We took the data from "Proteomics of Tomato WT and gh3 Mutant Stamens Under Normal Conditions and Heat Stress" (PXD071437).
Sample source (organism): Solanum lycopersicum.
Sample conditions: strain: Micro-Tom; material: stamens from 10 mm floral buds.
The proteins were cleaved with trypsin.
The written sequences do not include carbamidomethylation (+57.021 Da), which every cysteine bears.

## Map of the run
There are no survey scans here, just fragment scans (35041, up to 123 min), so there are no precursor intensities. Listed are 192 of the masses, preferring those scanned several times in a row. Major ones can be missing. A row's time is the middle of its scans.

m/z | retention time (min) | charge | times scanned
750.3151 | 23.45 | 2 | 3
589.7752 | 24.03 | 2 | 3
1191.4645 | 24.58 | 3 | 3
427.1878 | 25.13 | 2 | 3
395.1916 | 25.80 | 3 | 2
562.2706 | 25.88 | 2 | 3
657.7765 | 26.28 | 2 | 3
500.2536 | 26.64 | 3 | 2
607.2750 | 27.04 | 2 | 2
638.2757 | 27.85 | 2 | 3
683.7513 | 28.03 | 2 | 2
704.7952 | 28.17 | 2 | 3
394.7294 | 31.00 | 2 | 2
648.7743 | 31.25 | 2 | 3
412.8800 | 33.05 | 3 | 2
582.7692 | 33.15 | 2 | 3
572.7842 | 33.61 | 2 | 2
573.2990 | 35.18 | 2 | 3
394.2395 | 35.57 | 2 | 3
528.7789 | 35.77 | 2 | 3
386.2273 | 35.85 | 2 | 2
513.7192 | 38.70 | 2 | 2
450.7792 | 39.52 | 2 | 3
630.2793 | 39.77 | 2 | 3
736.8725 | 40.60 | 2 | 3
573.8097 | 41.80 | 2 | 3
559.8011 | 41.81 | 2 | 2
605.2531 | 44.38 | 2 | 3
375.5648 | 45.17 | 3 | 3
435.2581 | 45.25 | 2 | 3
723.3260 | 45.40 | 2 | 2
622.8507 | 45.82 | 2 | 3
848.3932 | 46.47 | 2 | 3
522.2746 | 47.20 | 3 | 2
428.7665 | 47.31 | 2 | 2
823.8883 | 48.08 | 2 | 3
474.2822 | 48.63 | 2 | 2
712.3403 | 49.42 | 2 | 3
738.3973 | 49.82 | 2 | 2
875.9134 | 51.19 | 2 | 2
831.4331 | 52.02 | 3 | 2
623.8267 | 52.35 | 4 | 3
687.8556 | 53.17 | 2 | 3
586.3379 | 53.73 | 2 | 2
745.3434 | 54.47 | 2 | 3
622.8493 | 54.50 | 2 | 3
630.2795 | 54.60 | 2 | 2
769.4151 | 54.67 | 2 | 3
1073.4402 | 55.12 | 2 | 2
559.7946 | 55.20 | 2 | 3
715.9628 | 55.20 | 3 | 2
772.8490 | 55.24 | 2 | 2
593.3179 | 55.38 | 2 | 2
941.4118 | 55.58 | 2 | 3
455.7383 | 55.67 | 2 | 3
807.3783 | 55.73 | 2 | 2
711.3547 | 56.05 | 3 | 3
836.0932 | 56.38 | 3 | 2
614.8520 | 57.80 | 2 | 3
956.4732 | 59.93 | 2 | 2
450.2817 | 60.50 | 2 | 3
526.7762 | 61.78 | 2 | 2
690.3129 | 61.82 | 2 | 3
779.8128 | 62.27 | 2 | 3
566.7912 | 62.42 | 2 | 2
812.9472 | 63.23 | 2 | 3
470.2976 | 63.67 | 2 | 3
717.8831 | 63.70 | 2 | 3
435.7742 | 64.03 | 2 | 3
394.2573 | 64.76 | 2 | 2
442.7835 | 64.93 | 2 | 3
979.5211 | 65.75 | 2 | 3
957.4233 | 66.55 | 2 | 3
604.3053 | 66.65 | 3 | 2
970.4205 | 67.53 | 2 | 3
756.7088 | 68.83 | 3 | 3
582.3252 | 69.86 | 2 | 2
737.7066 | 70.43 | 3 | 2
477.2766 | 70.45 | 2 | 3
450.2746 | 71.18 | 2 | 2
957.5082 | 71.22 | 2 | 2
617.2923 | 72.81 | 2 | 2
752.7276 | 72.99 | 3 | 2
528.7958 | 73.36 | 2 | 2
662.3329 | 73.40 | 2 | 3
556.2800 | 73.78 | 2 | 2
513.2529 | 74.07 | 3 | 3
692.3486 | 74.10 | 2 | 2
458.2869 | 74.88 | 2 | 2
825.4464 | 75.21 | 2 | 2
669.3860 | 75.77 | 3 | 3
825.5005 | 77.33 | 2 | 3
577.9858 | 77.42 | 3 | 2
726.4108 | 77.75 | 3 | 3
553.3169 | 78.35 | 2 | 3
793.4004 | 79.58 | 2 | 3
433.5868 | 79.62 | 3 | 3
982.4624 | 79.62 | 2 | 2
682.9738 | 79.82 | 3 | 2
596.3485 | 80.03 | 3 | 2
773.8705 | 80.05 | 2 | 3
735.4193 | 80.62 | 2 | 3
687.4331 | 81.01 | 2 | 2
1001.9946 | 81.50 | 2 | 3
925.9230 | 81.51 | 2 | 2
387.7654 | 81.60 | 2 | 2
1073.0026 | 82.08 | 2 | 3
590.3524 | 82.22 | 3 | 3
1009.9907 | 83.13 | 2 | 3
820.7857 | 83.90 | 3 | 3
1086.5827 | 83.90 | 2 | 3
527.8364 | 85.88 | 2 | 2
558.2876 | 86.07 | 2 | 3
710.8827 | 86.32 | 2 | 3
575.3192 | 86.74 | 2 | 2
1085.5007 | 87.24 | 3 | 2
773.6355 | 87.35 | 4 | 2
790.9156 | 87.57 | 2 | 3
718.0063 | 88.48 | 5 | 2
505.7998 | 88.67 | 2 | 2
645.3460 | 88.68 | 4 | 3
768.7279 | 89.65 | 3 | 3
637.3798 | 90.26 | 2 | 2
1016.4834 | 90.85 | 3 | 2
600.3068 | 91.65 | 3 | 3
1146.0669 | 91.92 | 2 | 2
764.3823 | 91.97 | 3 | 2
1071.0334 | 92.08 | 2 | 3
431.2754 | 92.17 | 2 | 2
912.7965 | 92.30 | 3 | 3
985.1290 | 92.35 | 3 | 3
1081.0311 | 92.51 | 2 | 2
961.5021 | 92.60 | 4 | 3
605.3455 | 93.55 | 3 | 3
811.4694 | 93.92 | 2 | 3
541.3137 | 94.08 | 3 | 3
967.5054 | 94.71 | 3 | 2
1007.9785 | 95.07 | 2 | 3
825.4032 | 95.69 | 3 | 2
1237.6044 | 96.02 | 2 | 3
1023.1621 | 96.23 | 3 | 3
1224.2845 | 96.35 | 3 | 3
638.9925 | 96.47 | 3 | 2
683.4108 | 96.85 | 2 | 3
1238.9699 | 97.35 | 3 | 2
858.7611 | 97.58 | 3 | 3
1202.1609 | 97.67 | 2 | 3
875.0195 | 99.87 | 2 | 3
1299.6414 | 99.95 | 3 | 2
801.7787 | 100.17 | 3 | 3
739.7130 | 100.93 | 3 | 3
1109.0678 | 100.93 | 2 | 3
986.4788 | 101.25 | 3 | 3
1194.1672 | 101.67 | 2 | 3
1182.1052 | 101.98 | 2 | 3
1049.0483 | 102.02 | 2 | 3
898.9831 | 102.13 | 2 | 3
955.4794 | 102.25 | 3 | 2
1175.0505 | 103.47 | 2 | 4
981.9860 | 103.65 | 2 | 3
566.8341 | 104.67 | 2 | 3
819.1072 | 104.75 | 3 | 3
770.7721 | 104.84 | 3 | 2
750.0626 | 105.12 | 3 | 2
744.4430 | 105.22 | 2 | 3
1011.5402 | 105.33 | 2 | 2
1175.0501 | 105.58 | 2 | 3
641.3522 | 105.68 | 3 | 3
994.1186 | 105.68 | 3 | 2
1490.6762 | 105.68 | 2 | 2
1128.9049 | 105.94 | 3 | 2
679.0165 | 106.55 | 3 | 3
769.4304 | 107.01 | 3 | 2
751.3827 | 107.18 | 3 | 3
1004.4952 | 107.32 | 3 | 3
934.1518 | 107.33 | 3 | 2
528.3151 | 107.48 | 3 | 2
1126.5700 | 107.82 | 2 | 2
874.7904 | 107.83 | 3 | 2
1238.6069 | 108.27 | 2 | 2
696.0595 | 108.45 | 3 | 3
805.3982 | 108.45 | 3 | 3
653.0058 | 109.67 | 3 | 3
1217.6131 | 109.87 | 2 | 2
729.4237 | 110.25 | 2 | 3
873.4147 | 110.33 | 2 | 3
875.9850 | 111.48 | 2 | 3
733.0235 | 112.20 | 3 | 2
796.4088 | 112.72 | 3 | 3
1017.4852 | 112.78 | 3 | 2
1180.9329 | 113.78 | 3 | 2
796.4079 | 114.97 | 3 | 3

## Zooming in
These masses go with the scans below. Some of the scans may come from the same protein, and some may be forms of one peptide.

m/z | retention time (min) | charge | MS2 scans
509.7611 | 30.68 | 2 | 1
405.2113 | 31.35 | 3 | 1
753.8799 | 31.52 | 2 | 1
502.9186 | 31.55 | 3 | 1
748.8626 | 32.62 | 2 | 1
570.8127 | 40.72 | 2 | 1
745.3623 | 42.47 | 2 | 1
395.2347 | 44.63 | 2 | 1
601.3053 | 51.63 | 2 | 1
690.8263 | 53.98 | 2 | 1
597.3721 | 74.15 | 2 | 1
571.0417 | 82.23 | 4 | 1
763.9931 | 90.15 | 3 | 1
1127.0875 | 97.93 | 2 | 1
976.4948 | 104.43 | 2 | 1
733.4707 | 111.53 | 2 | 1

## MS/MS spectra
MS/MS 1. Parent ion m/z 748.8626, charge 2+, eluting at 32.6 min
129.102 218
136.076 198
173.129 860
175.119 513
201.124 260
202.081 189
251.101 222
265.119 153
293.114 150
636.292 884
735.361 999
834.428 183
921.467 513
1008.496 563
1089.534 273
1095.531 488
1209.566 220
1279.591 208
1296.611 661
Sequence: SISNSSSVVGSESTR 99%
Protein: Auxin transport protein BIG (A0A3Q7FB52)
Labelled peaks:
129.102 218 none
136.076 198 none
173.129 860 a2
175.119 513 y1
201.124 260 b2
202.081 189 SN internal
251.101 222 none
265.119 153 none
293.114 150 none
636.292 884 y6
735.361 999 y7
834.428 183 y8
921.467 513 y9
1008.496 563 y10
1089.534 273 none
1095.531 488 y11
1209.566 220 y12
1279.591 208 y13-17
1296.611 661 y13

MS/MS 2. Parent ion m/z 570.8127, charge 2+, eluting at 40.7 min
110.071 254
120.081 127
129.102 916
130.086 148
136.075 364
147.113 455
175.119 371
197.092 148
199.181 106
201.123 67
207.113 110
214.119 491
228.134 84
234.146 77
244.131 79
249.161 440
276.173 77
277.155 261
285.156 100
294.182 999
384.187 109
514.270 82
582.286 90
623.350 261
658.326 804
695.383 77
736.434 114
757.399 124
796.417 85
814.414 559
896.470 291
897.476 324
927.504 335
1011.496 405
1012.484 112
Sequence: VNLGVGSPGNAR 90%
Protein: Auxin transport protein BIG (A0A3Q7FB52)
Labelled peaks:
110.071 254 none
120.081 127 none
129.102 916 none
130.086 148 none
136.075 364 none
147.113 455 none
175.119 371 y1
197.092 148 b2-17
199.181 106 none
201.123 67 none
207.113 110 none
214.119 491 b2
228.134 84 none
234.146 77 none
244.131 79 VGS internal
249.161 440 none
276.173 77 none
277.155 261 none
285.156 100 NLG internal
294.182 999 none
384.187 109 none
514.270 82 y5
582.286 90 none
623.350 261 none
658.326 804 y7
695.383 77 none
736.434 114 none
757.399 124 y8
796.417 85 y9-18
814.414 559 y9
896.470 291 none
897.476 324 none
927.504 335 y10
1011.496 405 none
1012.484 112 none

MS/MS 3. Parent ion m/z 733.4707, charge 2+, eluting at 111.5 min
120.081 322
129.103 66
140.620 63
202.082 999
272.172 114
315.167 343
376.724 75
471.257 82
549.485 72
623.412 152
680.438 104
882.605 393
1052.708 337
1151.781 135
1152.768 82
Sequence: SNIVGLPVSLLLLK 90%
Protein: Uncharacterized protein (LOC101249506, A0A3Q7IL22)
Labelled peaks:
120.081 322 none
129.103 66 y1-18
140.620 63 none
202.082 999 b2
272.172 114 none
315.167 343 b3
376.724 75 none
471.257 82 b5
549.485 72 none
623.412 152 PVSLLL internal
680.438 104 none
882.605 393 y8
1052.708 337 y10
1151.781 135 y11
1152.768 82 none

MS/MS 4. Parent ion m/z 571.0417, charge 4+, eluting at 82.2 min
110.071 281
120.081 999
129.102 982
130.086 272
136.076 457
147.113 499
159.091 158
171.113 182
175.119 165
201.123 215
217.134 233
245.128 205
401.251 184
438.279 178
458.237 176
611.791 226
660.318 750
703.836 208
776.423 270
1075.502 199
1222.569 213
Sequence: LKYELEVSPFDDFHTALEK 90%
Protein: Alcohol dehydrogenase-like C-terminal domain-containing protein (A0A3Q7J169)
Labelled peaks:
110.071 281 immonium H
120.081 999 immonium F
129.102 982 y1-18
130.086 272 y1-17
136.076 457 immonium Y
147.113 499 y1
159.091 158 none
171.113 182 none
175.119 165 none
201.123 215 none
217.134 233 PF-28 internal
245.128 205 PF internal
401.251 184 none
438.279 178 none
458.237 176 none
611.791 226 y10^2+
660.318 750 y11^2+
703.836 208 y12^2+
776.423 270 b6
1075.502 199 y9
1222.569 213 y10

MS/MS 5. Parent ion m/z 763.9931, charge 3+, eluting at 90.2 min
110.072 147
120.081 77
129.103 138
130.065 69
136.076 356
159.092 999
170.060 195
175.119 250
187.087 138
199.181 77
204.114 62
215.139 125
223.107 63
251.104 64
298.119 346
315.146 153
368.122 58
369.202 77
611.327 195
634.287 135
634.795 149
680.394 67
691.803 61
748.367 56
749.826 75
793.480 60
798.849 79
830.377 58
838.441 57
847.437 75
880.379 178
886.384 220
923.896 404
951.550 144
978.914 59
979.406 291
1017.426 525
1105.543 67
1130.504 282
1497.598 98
Sequence: (+42.01)-SWQSYVDDHLMCDLEGHR 99%
Protein: Profilin (LOC101254907, A0A3Q7GZF4)
Labelled peaks:
110.072 147 immonium H
120.081 77 none
129.103 138 none
130.065 69 none
136.076 356 immonium Y
159.092 999 immonium W
170.060 195 none
175.119 250 y1
187.087 138 none
199.181 77 none
204.114 62 none
215.139 125 none
223.107 63 SY-28 internal
251.104 64 SY internal
298.119 346 b2-18
315.146 153 WQ internal
368.122 58 DDH internal
369.202 77 y3
611.327 195 y5
634.287 135 y10^2+
634.795 149 none
680.394 67 none
691.803 61 y11^2+
748.367 56 none
749.826 75 none
793.480 60 none
798.849 79 y13^2+
830.377 58 none
838.441 57 none
847.437 75 none
880.379 178 y14^2+
886.384 220 y7
923.896 404 y15^2+
951.550 144 none
978.914 59 y16-18^2+
979.406 291 y16-17^2+
1017.426 525 y8
1105.543 67 none
1130.504 282 y9
1497.598 98 none
Likely also present: VPVTMYGVSGNYASALYISAVK, 3+, precursor 764.06. Ions: y6 680.394, b7 748.367, y7 793.480, b8 847.437, y9 951.550

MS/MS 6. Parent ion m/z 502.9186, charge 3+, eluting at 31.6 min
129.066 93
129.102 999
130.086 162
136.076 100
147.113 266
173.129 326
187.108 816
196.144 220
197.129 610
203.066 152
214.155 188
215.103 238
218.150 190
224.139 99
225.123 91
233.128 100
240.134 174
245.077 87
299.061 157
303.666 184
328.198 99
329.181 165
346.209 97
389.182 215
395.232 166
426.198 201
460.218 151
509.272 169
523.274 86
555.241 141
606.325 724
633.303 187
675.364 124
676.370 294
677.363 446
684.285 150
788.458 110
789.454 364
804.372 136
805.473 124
Sequence: QLSDEEKAPYQAK 99%
Protein: HMG box domain-containing protein (LOC101257131, A0A3Q7F661)
Labelled peaks:
129.066 93 none
129.102 999 y1-18
130.086 162 y1-17
136.076 100 immonium Y
147.113 266 y1
173.129 326 none
187.108 816 none
196.144 220 none
197.129 610 none
203.066 152 SD internal
214.155 188 a2
215.103 238 none
218.150 190 y2
224.139 99 b2-18
225.123 91 b2-17
233.128 100 none
240.134 174 none
245.077 87 DE internal
299.061 157 none
303.666 184 y5^2+
328.198 99 y3-18
329.181 165 b3
346.209 97 y3
389.182 215 PYQ internal
395.232 166 none
426.198 201 b4-18
460.218 151 APYQ internal
509.272 169 y4
523.274 86 y9-18^2+
555.241 141 b5-18
606.325 724 y5
633.303 187 y11^2+
675.364 124 none
676.370 294 none
677.363 446 y6
684.285 150 b6-18
788.458 110 none
789.454 364 none
804.372 136 none
805.473 124 none

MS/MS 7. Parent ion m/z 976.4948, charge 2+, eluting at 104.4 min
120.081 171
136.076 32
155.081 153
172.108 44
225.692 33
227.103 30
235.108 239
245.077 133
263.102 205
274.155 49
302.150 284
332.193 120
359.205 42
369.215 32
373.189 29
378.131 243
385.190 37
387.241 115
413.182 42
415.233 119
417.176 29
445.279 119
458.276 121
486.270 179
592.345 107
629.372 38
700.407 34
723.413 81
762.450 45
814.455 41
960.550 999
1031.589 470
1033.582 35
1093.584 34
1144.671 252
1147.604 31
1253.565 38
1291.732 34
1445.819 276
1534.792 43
Sequence: DFDEPGFLAPTGLFLGGAK 99%
Protein: Profilin (LOC101254907, A0A3Q7GZF4)
Labelled peaks:
120.081 171 immonium F
136.076 32 none
155.081 153 PG internal
172.108 44 none
225.692 33 none
227.103 30 EP internal
235.108 239 a2
245.077 133 DE internal
263.102 205 b2
274.155 49 none
302.150 284 PGF internal
332.193 120 y4
359.205 42 none
369.215 32 PTGL internal
373.189 29 none
378.131 243 b3
385.190 37 none
387.241 115 none
413.182 42 none
415.233 119 PGFL internal
417.176 29 none
445.279 119 y5
458.276 121 none
486.270 179 PGFLA internal
592.345 107 y6
629.372 38 none
700.407 34 none
723.413 81 y15^2+
762.450 45 y8
814.455 41 none
960.550 999 y10
1031.589 470 y11
1033.582 35 none
1093.584 34 none
1144.671 252 y12
1147.604 31 none
1253.565 38 none
1291.732 34 y13
1445.819 276 y15
1534.792 43 none

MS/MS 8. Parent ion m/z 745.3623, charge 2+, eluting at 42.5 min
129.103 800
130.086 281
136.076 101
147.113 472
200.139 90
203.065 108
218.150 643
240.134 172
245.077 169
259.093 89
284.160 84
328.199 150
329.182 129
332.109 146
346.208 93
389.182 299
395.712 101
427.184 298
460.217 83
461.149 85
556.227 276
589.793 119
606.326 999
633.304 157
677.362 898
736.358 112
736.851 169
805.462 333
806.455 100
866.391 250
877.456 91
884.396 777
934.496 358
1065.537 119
Relative to scan 6, this peptide measures about 17.02 Da lighter. Shared peaks include scan 6's y1, y2, y3, y5, y6 and y11^2+.
Sequence: (-17.03)-QLSDEEKAPYQAK 99%
Protein: HMG box domain-containing protein (LOC101257131, A0A3Q7F661)
Labelled peaks:
129.103 800 y1-18
130.086 281 y1-17
136.076 101 immonium Y
147.113 472 y1
200.139 90 y2-18
203.065 108 SD internal
218.150 643 y2
240.134 172 none
245.077 169 DE internal
259.093 89 EE internal
284.160 84 a3
328.199 150 y3-18
329.182 129 y3-17
332.109 146 SDE internal
346.208 93 y3
389.182 299 PYQ internal
395.712 101 none
427.184 298 b4
460.217 83 APYQ internal
461.149 85 SDEE internal
556.227 276 b5
589.793 119 y10^2+
606.326 999 y5
633.304 157 y11^2+
677.362 898 y6
736.358 112 prec-18^2+
736.851 169 prec-17^2+
805.462 333 y7
806.455 100 none
866.391 250 b8-18
877.456 91 none
884.396 777 b8
934.496 358 y8
1065.537 119 none

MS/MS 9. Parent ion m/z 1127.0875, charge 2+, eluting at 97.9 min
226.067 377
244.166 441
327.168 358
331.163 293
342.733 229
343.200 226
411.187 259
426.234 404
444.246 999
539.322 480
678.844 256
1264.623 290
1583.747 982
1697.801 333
Sequence: LTSAAILGFDGSVWAQSSAFPK 60% or something else 40%
Protein: Profilin (LOC101254907, A0A3Q7GZF4), if the peptide is right
Labelled peaks:
226.067 377 none
244.166 441 y2
327.168 358 none
331.163 293 TSAA internal
342.733 229 none
343.200 226 SAAI internal
411.187 259 none
426.234 404 b5-18
444.246 999 b5
539.322 480 b6-18
678.844 256 none
1264.623 290 y12
1583.747 982 y15
1697.801 333 none

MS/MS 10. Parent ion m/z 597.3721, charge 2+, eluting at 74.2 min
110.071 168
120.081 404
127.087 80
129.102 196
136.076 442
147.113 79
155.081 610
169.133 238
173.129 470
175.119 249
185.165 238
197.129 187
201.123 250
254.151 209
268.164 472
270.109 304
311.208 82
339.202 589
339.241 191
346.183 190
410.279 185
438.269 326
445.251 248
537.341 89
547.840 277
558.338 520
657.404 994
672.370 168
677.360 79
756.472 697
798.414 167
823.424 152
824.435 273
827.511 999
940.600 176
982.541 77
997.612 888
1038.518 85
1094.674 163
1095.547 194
Sequence: VPGLAVVIVGNR 99%
Protein: Uncharacterized protein (LOC101249506, A0A3Q7IL22)
Labelled peaks:
110.071 168 none
120.081 404 none
127.087 80 PG-28 internal
129.102 196 none
136.076 442 none
147.113 79 none
155.081 610 PG internal
169.133 238 a2
173.129 470 none
175.119 249 y1
185.165 238 none
197.129 187 b2
201.123 250 none
254.151 209 b3
268.164 472 PGL internal
270.109 304 none
311.208 82 none
339.202 589 PGLA internal
339.241 191 none
346.183 190 y3
410.279 185 a5
438.269 326 b5
445.251 248 y4
537.341 89 b6
547.840 277 y11^2+
558.338 520 y5
657.404 994 y6
672.370 168 none
677.360 79 none
756.472 697 y7
798.414 167 none
823.424 152 none
824.435 273 none
827.511 999 y8
940.600 176 y9
982.541 77 none
997.612 888 y10
1038.518 85 none
1094.674 163 y11
1095.547 194 none

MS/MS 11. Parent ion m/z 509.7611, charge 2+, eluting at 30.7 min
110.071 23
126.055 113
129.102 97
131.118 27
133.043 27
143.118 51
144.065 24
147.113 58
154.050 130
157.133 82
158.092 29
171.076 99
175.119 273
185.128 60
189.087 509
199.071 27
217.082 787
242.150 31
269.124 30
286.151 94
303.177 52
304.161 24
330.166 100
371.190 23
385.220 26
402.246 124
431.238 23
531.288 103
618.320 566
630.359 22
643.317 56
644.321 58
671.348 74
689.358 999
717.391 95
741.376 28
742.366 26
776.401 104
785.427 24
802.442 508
Sequence: SEIASEVQR 99%
Protein: Uncharacterized protein (LOC101249506, A0A3Q7IL22)
Labelled peaks:
110.071 23 none
126.055 113 none
129.102 97 none
131.118 27 none
133.043 27 none
143.118 51 none
144.065 24 none
147.113 58 none
154.050 130 none
157.133 82 IA-28 internal
158.092 29 y1-17
171.076 99 none
175.119 273 y1
185.128 60 IA internal
189.087 509 a2
199.071 27 b2-18
217.082 787 b2
242.150 31 none
269.124 30 none
286.151 94 y2-17
303.177 52 y2
304.161 24 none
330.166 100 b3
371.190 23 none
385.220 26 y3-17
402.246 124 y3
431.238 23 none
531.288 103 y4
618.320 566 y5
630.359 22 none
643.317 56 none
644.321 58 none
671.348 74 y6-18
689.358 999 y6
717.391 95 none
741.376 28 none
742.366 26 none
776.401 104 none
785.427 24 none
802.442 508 y7

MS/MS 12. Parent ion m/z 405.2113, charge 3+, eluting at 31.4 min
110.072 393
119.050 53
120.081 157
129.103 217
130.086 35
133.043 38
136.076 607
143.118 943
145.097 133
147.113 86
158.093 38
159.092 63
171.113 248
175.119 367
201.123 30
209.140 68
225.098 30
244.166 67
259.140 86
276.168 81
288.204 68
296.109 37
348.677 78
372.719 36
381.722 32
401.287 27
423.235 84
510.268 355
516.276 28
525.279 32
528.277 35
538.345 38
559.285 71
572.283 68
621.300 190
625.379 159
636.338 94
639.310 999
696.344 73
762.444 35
Sequence: not identified

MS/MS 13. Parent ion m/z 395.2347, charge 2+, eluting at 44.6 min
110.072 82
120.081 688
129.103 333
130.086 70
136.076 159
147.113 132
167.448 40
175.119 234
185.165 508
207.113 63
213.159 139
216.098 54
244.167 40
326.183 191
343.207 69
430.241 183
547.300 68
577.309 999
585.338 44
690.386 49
Sequence: IVFSAPR 75% or something else 25%
Protein: Uncharacterized protein (LOC101268799, A0A3Q7I564), if the peptide is right
Labelled peaks:
110.072 82 none
120.081 688 immonium F
129.103 333 none
130.086 70 none
136.076 159 none
147.113 132 none
167.448 40 none
175.119 234 y1
185.165 508 a2
207.113 63 y4-17^2+
213.159 139 b2
216.098 54 none
244.167 40 none
326.183 191 y3-17
343.207 69 y3
430.241 183 y4
547.300 68 none
577.309 999 y5
585.338 44 none
690.386 49 none

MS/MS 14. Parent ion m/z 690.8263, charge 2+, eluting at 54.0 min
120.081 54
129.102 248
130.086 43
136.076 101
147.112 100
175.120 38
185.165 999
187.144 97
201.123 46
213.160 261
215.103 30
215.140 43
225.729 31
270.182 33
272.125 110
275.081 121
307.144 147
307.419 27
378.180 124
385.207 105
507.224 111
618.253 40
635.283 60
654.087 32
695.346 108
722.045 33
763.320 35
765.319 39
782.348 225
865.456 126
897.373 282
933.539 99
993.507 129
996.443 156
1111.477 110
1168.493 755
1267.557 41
Sequence: LVGDVDFQEACK 99%
Protein: Uncharacterized protein (LOC101249506, A0A3Q7IL22)
Labelled peaks:
120.081 54 immonium F
129.102 248 y1-18
130.086 43 y1-17
136.076 101 none
147.112 100 y1
175.120 38 none
185.165 999 a2
187.144 97 none
201.123 46 none
213.160 261 b2
215.103 30 DV internal
215.140 43 none
225.729 31 none
270.182 33 b3
272.125 110 VGD internal
275.081 121 none
307.144 147 y2
307.419 27 none
378.180 124 y3
385.207 105 b4
507.224 111 y4
618.253 40 y5-17
635.283 60 y5
654.087 32 none
695.346 108 none
722.045 33 none
763.320 35 none
765.319 39 y6-17
782.348 225 y6
865.456 126 none
897.373 282 y7
933.539 99 none
993.507 129 none
996.443 156 y8
1111.477 110 y9
1168.493 755 y10
1267.557 41 y11

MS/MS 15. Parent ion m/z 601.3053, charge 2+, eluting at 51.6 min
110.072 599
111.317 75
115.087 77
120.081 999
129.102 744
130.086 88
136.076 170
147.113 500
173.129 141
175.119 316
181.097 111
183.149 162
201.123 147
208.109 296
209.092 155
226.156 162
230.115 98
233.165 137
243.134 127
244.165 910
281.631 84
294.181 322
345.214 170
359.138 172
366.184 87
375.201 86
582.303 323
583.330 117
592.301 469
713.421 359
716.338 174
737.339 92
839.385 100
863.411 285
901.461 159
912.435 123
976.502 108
Sequence: QPLFNPCTPK 99%
Protein: Uncharacterized protein (LOC101249506, A0A3Q7IL22)
Labelled peaks:
110.072 599 none
111.317 75 none
115.087 77 none
120.081 999 immonium F
129.102 744 y1-18
130.086 88 y1-17
136.076 170 none
147.113 500 y1
173.129 141 none
175.119 316 none
181.097 111 none
183.149 162 none
201.123 147 none
208.109 296 b2-18
209.092 155 b2-17
226.156 162 y2-18
230.115 98 none
233.165 137 none
243.134 127 none
244.165 910 y2
281.631 84 none
294.181 322 none
345.214 170 y3
359.138 172 PCT internal
366.184 87 none
375.201 86 LFN internal
582.303 323 b5-18
583.330 117 none
592.301 469 prec-18^2+
713.421 359 none
716.338 174 y6
737.339 92 none
839.385 100 b7-18
863.411 285 y7
901.461 159 none
912.435 123 none
976.502 108 y8

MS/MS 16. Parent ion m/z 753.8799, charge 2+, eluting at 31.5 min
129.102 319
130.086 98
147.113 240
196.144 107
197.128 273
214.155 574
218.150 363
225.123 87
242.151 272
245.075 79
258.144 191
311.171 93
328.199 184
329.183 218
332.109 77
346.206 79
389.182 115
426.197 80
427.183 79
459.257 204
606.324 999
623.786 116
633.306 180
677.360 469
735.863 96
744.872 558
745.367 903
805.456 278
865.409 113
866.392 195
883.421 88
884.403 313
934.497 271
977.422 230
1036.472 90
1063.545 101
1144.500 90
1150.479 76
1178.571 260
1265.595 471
The same neutral mass as scan 6, at another charge and at about the same time. Shared peaks include scan 6's b3, y1, y2, y3, y5, y6 and y11^2+.
Sequence: QLSDEEKAPYQAK 90%
Protein: HMG box domain-containing protein (LOC101257131, A0A3Q7F661)
Labelled peaks:
129.102 319 y1-18
130.086 98 y1-17
147.113 240 y1
196.144 107 none
197.128 273 none
214.155 574 a2
218.150 363 y2
225.123 87 b2-17
242.151 272 b2
245.075 79 DE internal
258.144 191 EK internal
311.171 93 b3-18
328.199 184 y3-18
329.183 218 b3
332.109 77 SDE internal
346.206 79 y3
389.182 115 PYQ internal
426.197 80 b4-18
427.183 79 b4-17
459.257 204 none
606.324 999 y5
623.786 116 none
633.306 180 y11^2+
677.360 469 y6
735.863 96 none
744.872 558 prec-18^2+
745.367 903 prec-17^2+
805.456 278 y7
865.409 113 none
866.392 195 none
883.421 88 b8-18
884.403 313 b8-17
934.497 271 y8
977.422 230 none
1036.472 90 none
1063.545 101 y9
1144.500 90 b10-17
1150.479 76 none
1178.571 260 y10
1265.595 471 y11

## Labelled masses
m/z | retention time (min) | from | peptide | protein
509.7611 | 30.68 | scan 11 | SEIASEVQR | Uncharacterized protein (A0A3Q7IL22)
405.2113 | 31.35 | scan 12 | no label | -
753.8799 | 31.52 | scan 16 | QLSDEEKAPYQAK | HMG box domain-containing protein (A0A3Q7F661)
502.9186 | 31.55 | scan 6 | QLSDEEKAPYQAK | HMG box domain-containing protein (A0A3Q7F661)
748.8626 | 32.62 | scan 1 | SISNSSSVVGSESTR | Auxin transport protein BIG (A0A3Q7FB52)
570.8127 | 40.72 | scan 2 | VNLGVGSPGNAR | Auxin transport protein BIG (A0A3Q7FB52)
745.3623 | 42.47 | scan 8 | (-17.03)-QLSDEEKAPYQAK | HMG box domain-containing protein (A0A3Q7F661)
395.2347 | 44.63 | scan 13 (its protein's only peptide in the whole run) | IVFSAPR (uncertain) | Uncharacterized protein (A0A3Q7I564), if the peptide is right (rests on one peptide)
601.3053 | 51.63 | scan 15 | QPLFNPCTPK | Uncharacterized protein (A0A3Q7IL22)
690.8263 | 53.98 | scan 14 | LVGDVDFQEACK | Uncharacterized protein (A0A3Q7IL22)
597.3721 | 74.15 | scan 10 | VPGLAVVIVGNR | Uncharacterized protein (A0A3Q7IL22)
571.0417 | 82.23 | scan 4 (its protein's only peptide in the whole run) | LKYELEVSPFDDFHTALEK | Alcohol dehydrogenase-like C-terminal domain-containing protein (A0A3Q7J169) (rests on one peptide)
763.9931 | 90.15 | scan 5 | (+42.01)-SWQSYVDDHLMCDLEGHR | Profilin (A0A3Q7GZF4)
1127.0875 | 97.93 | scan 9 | LTSAAILGFDGSVWAQSSAFPK (uncertain) | Profilin (A0A3Q7GZF4), if the peptide is right
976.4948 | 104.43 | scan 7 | DFDEPGFLAPTGLFLGGAK | Profilin (A0A3Q7GZF4)
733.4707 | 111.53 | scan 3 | SNIVGLPVSLLLLK | Uncharacterized protein (A0A3Q7IL22)

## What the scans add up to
- Scans 1 and 2: 2 peptides of Auxin transport protein BIG (A0A3Q7FB52). These scans cover residues 86-100 and 3330-3341 of its 3709 residues.
- Scans 3, 10, 11, 14 and 15: 5 peptides of Uncharacterized protein (LOC101249506, A0A3Q7IL22). These scans cover residues 23-31, 39-50, 143-152, 176-189 and 254-265 of its 299 residues.
- Scans 5 and 7: 2 peptides of Profilin (LOC101254907, A0A3Q7GZF4). These scans cover residues 2-19 and 53-71 of its 131 residues. Scan 9 may belong here too.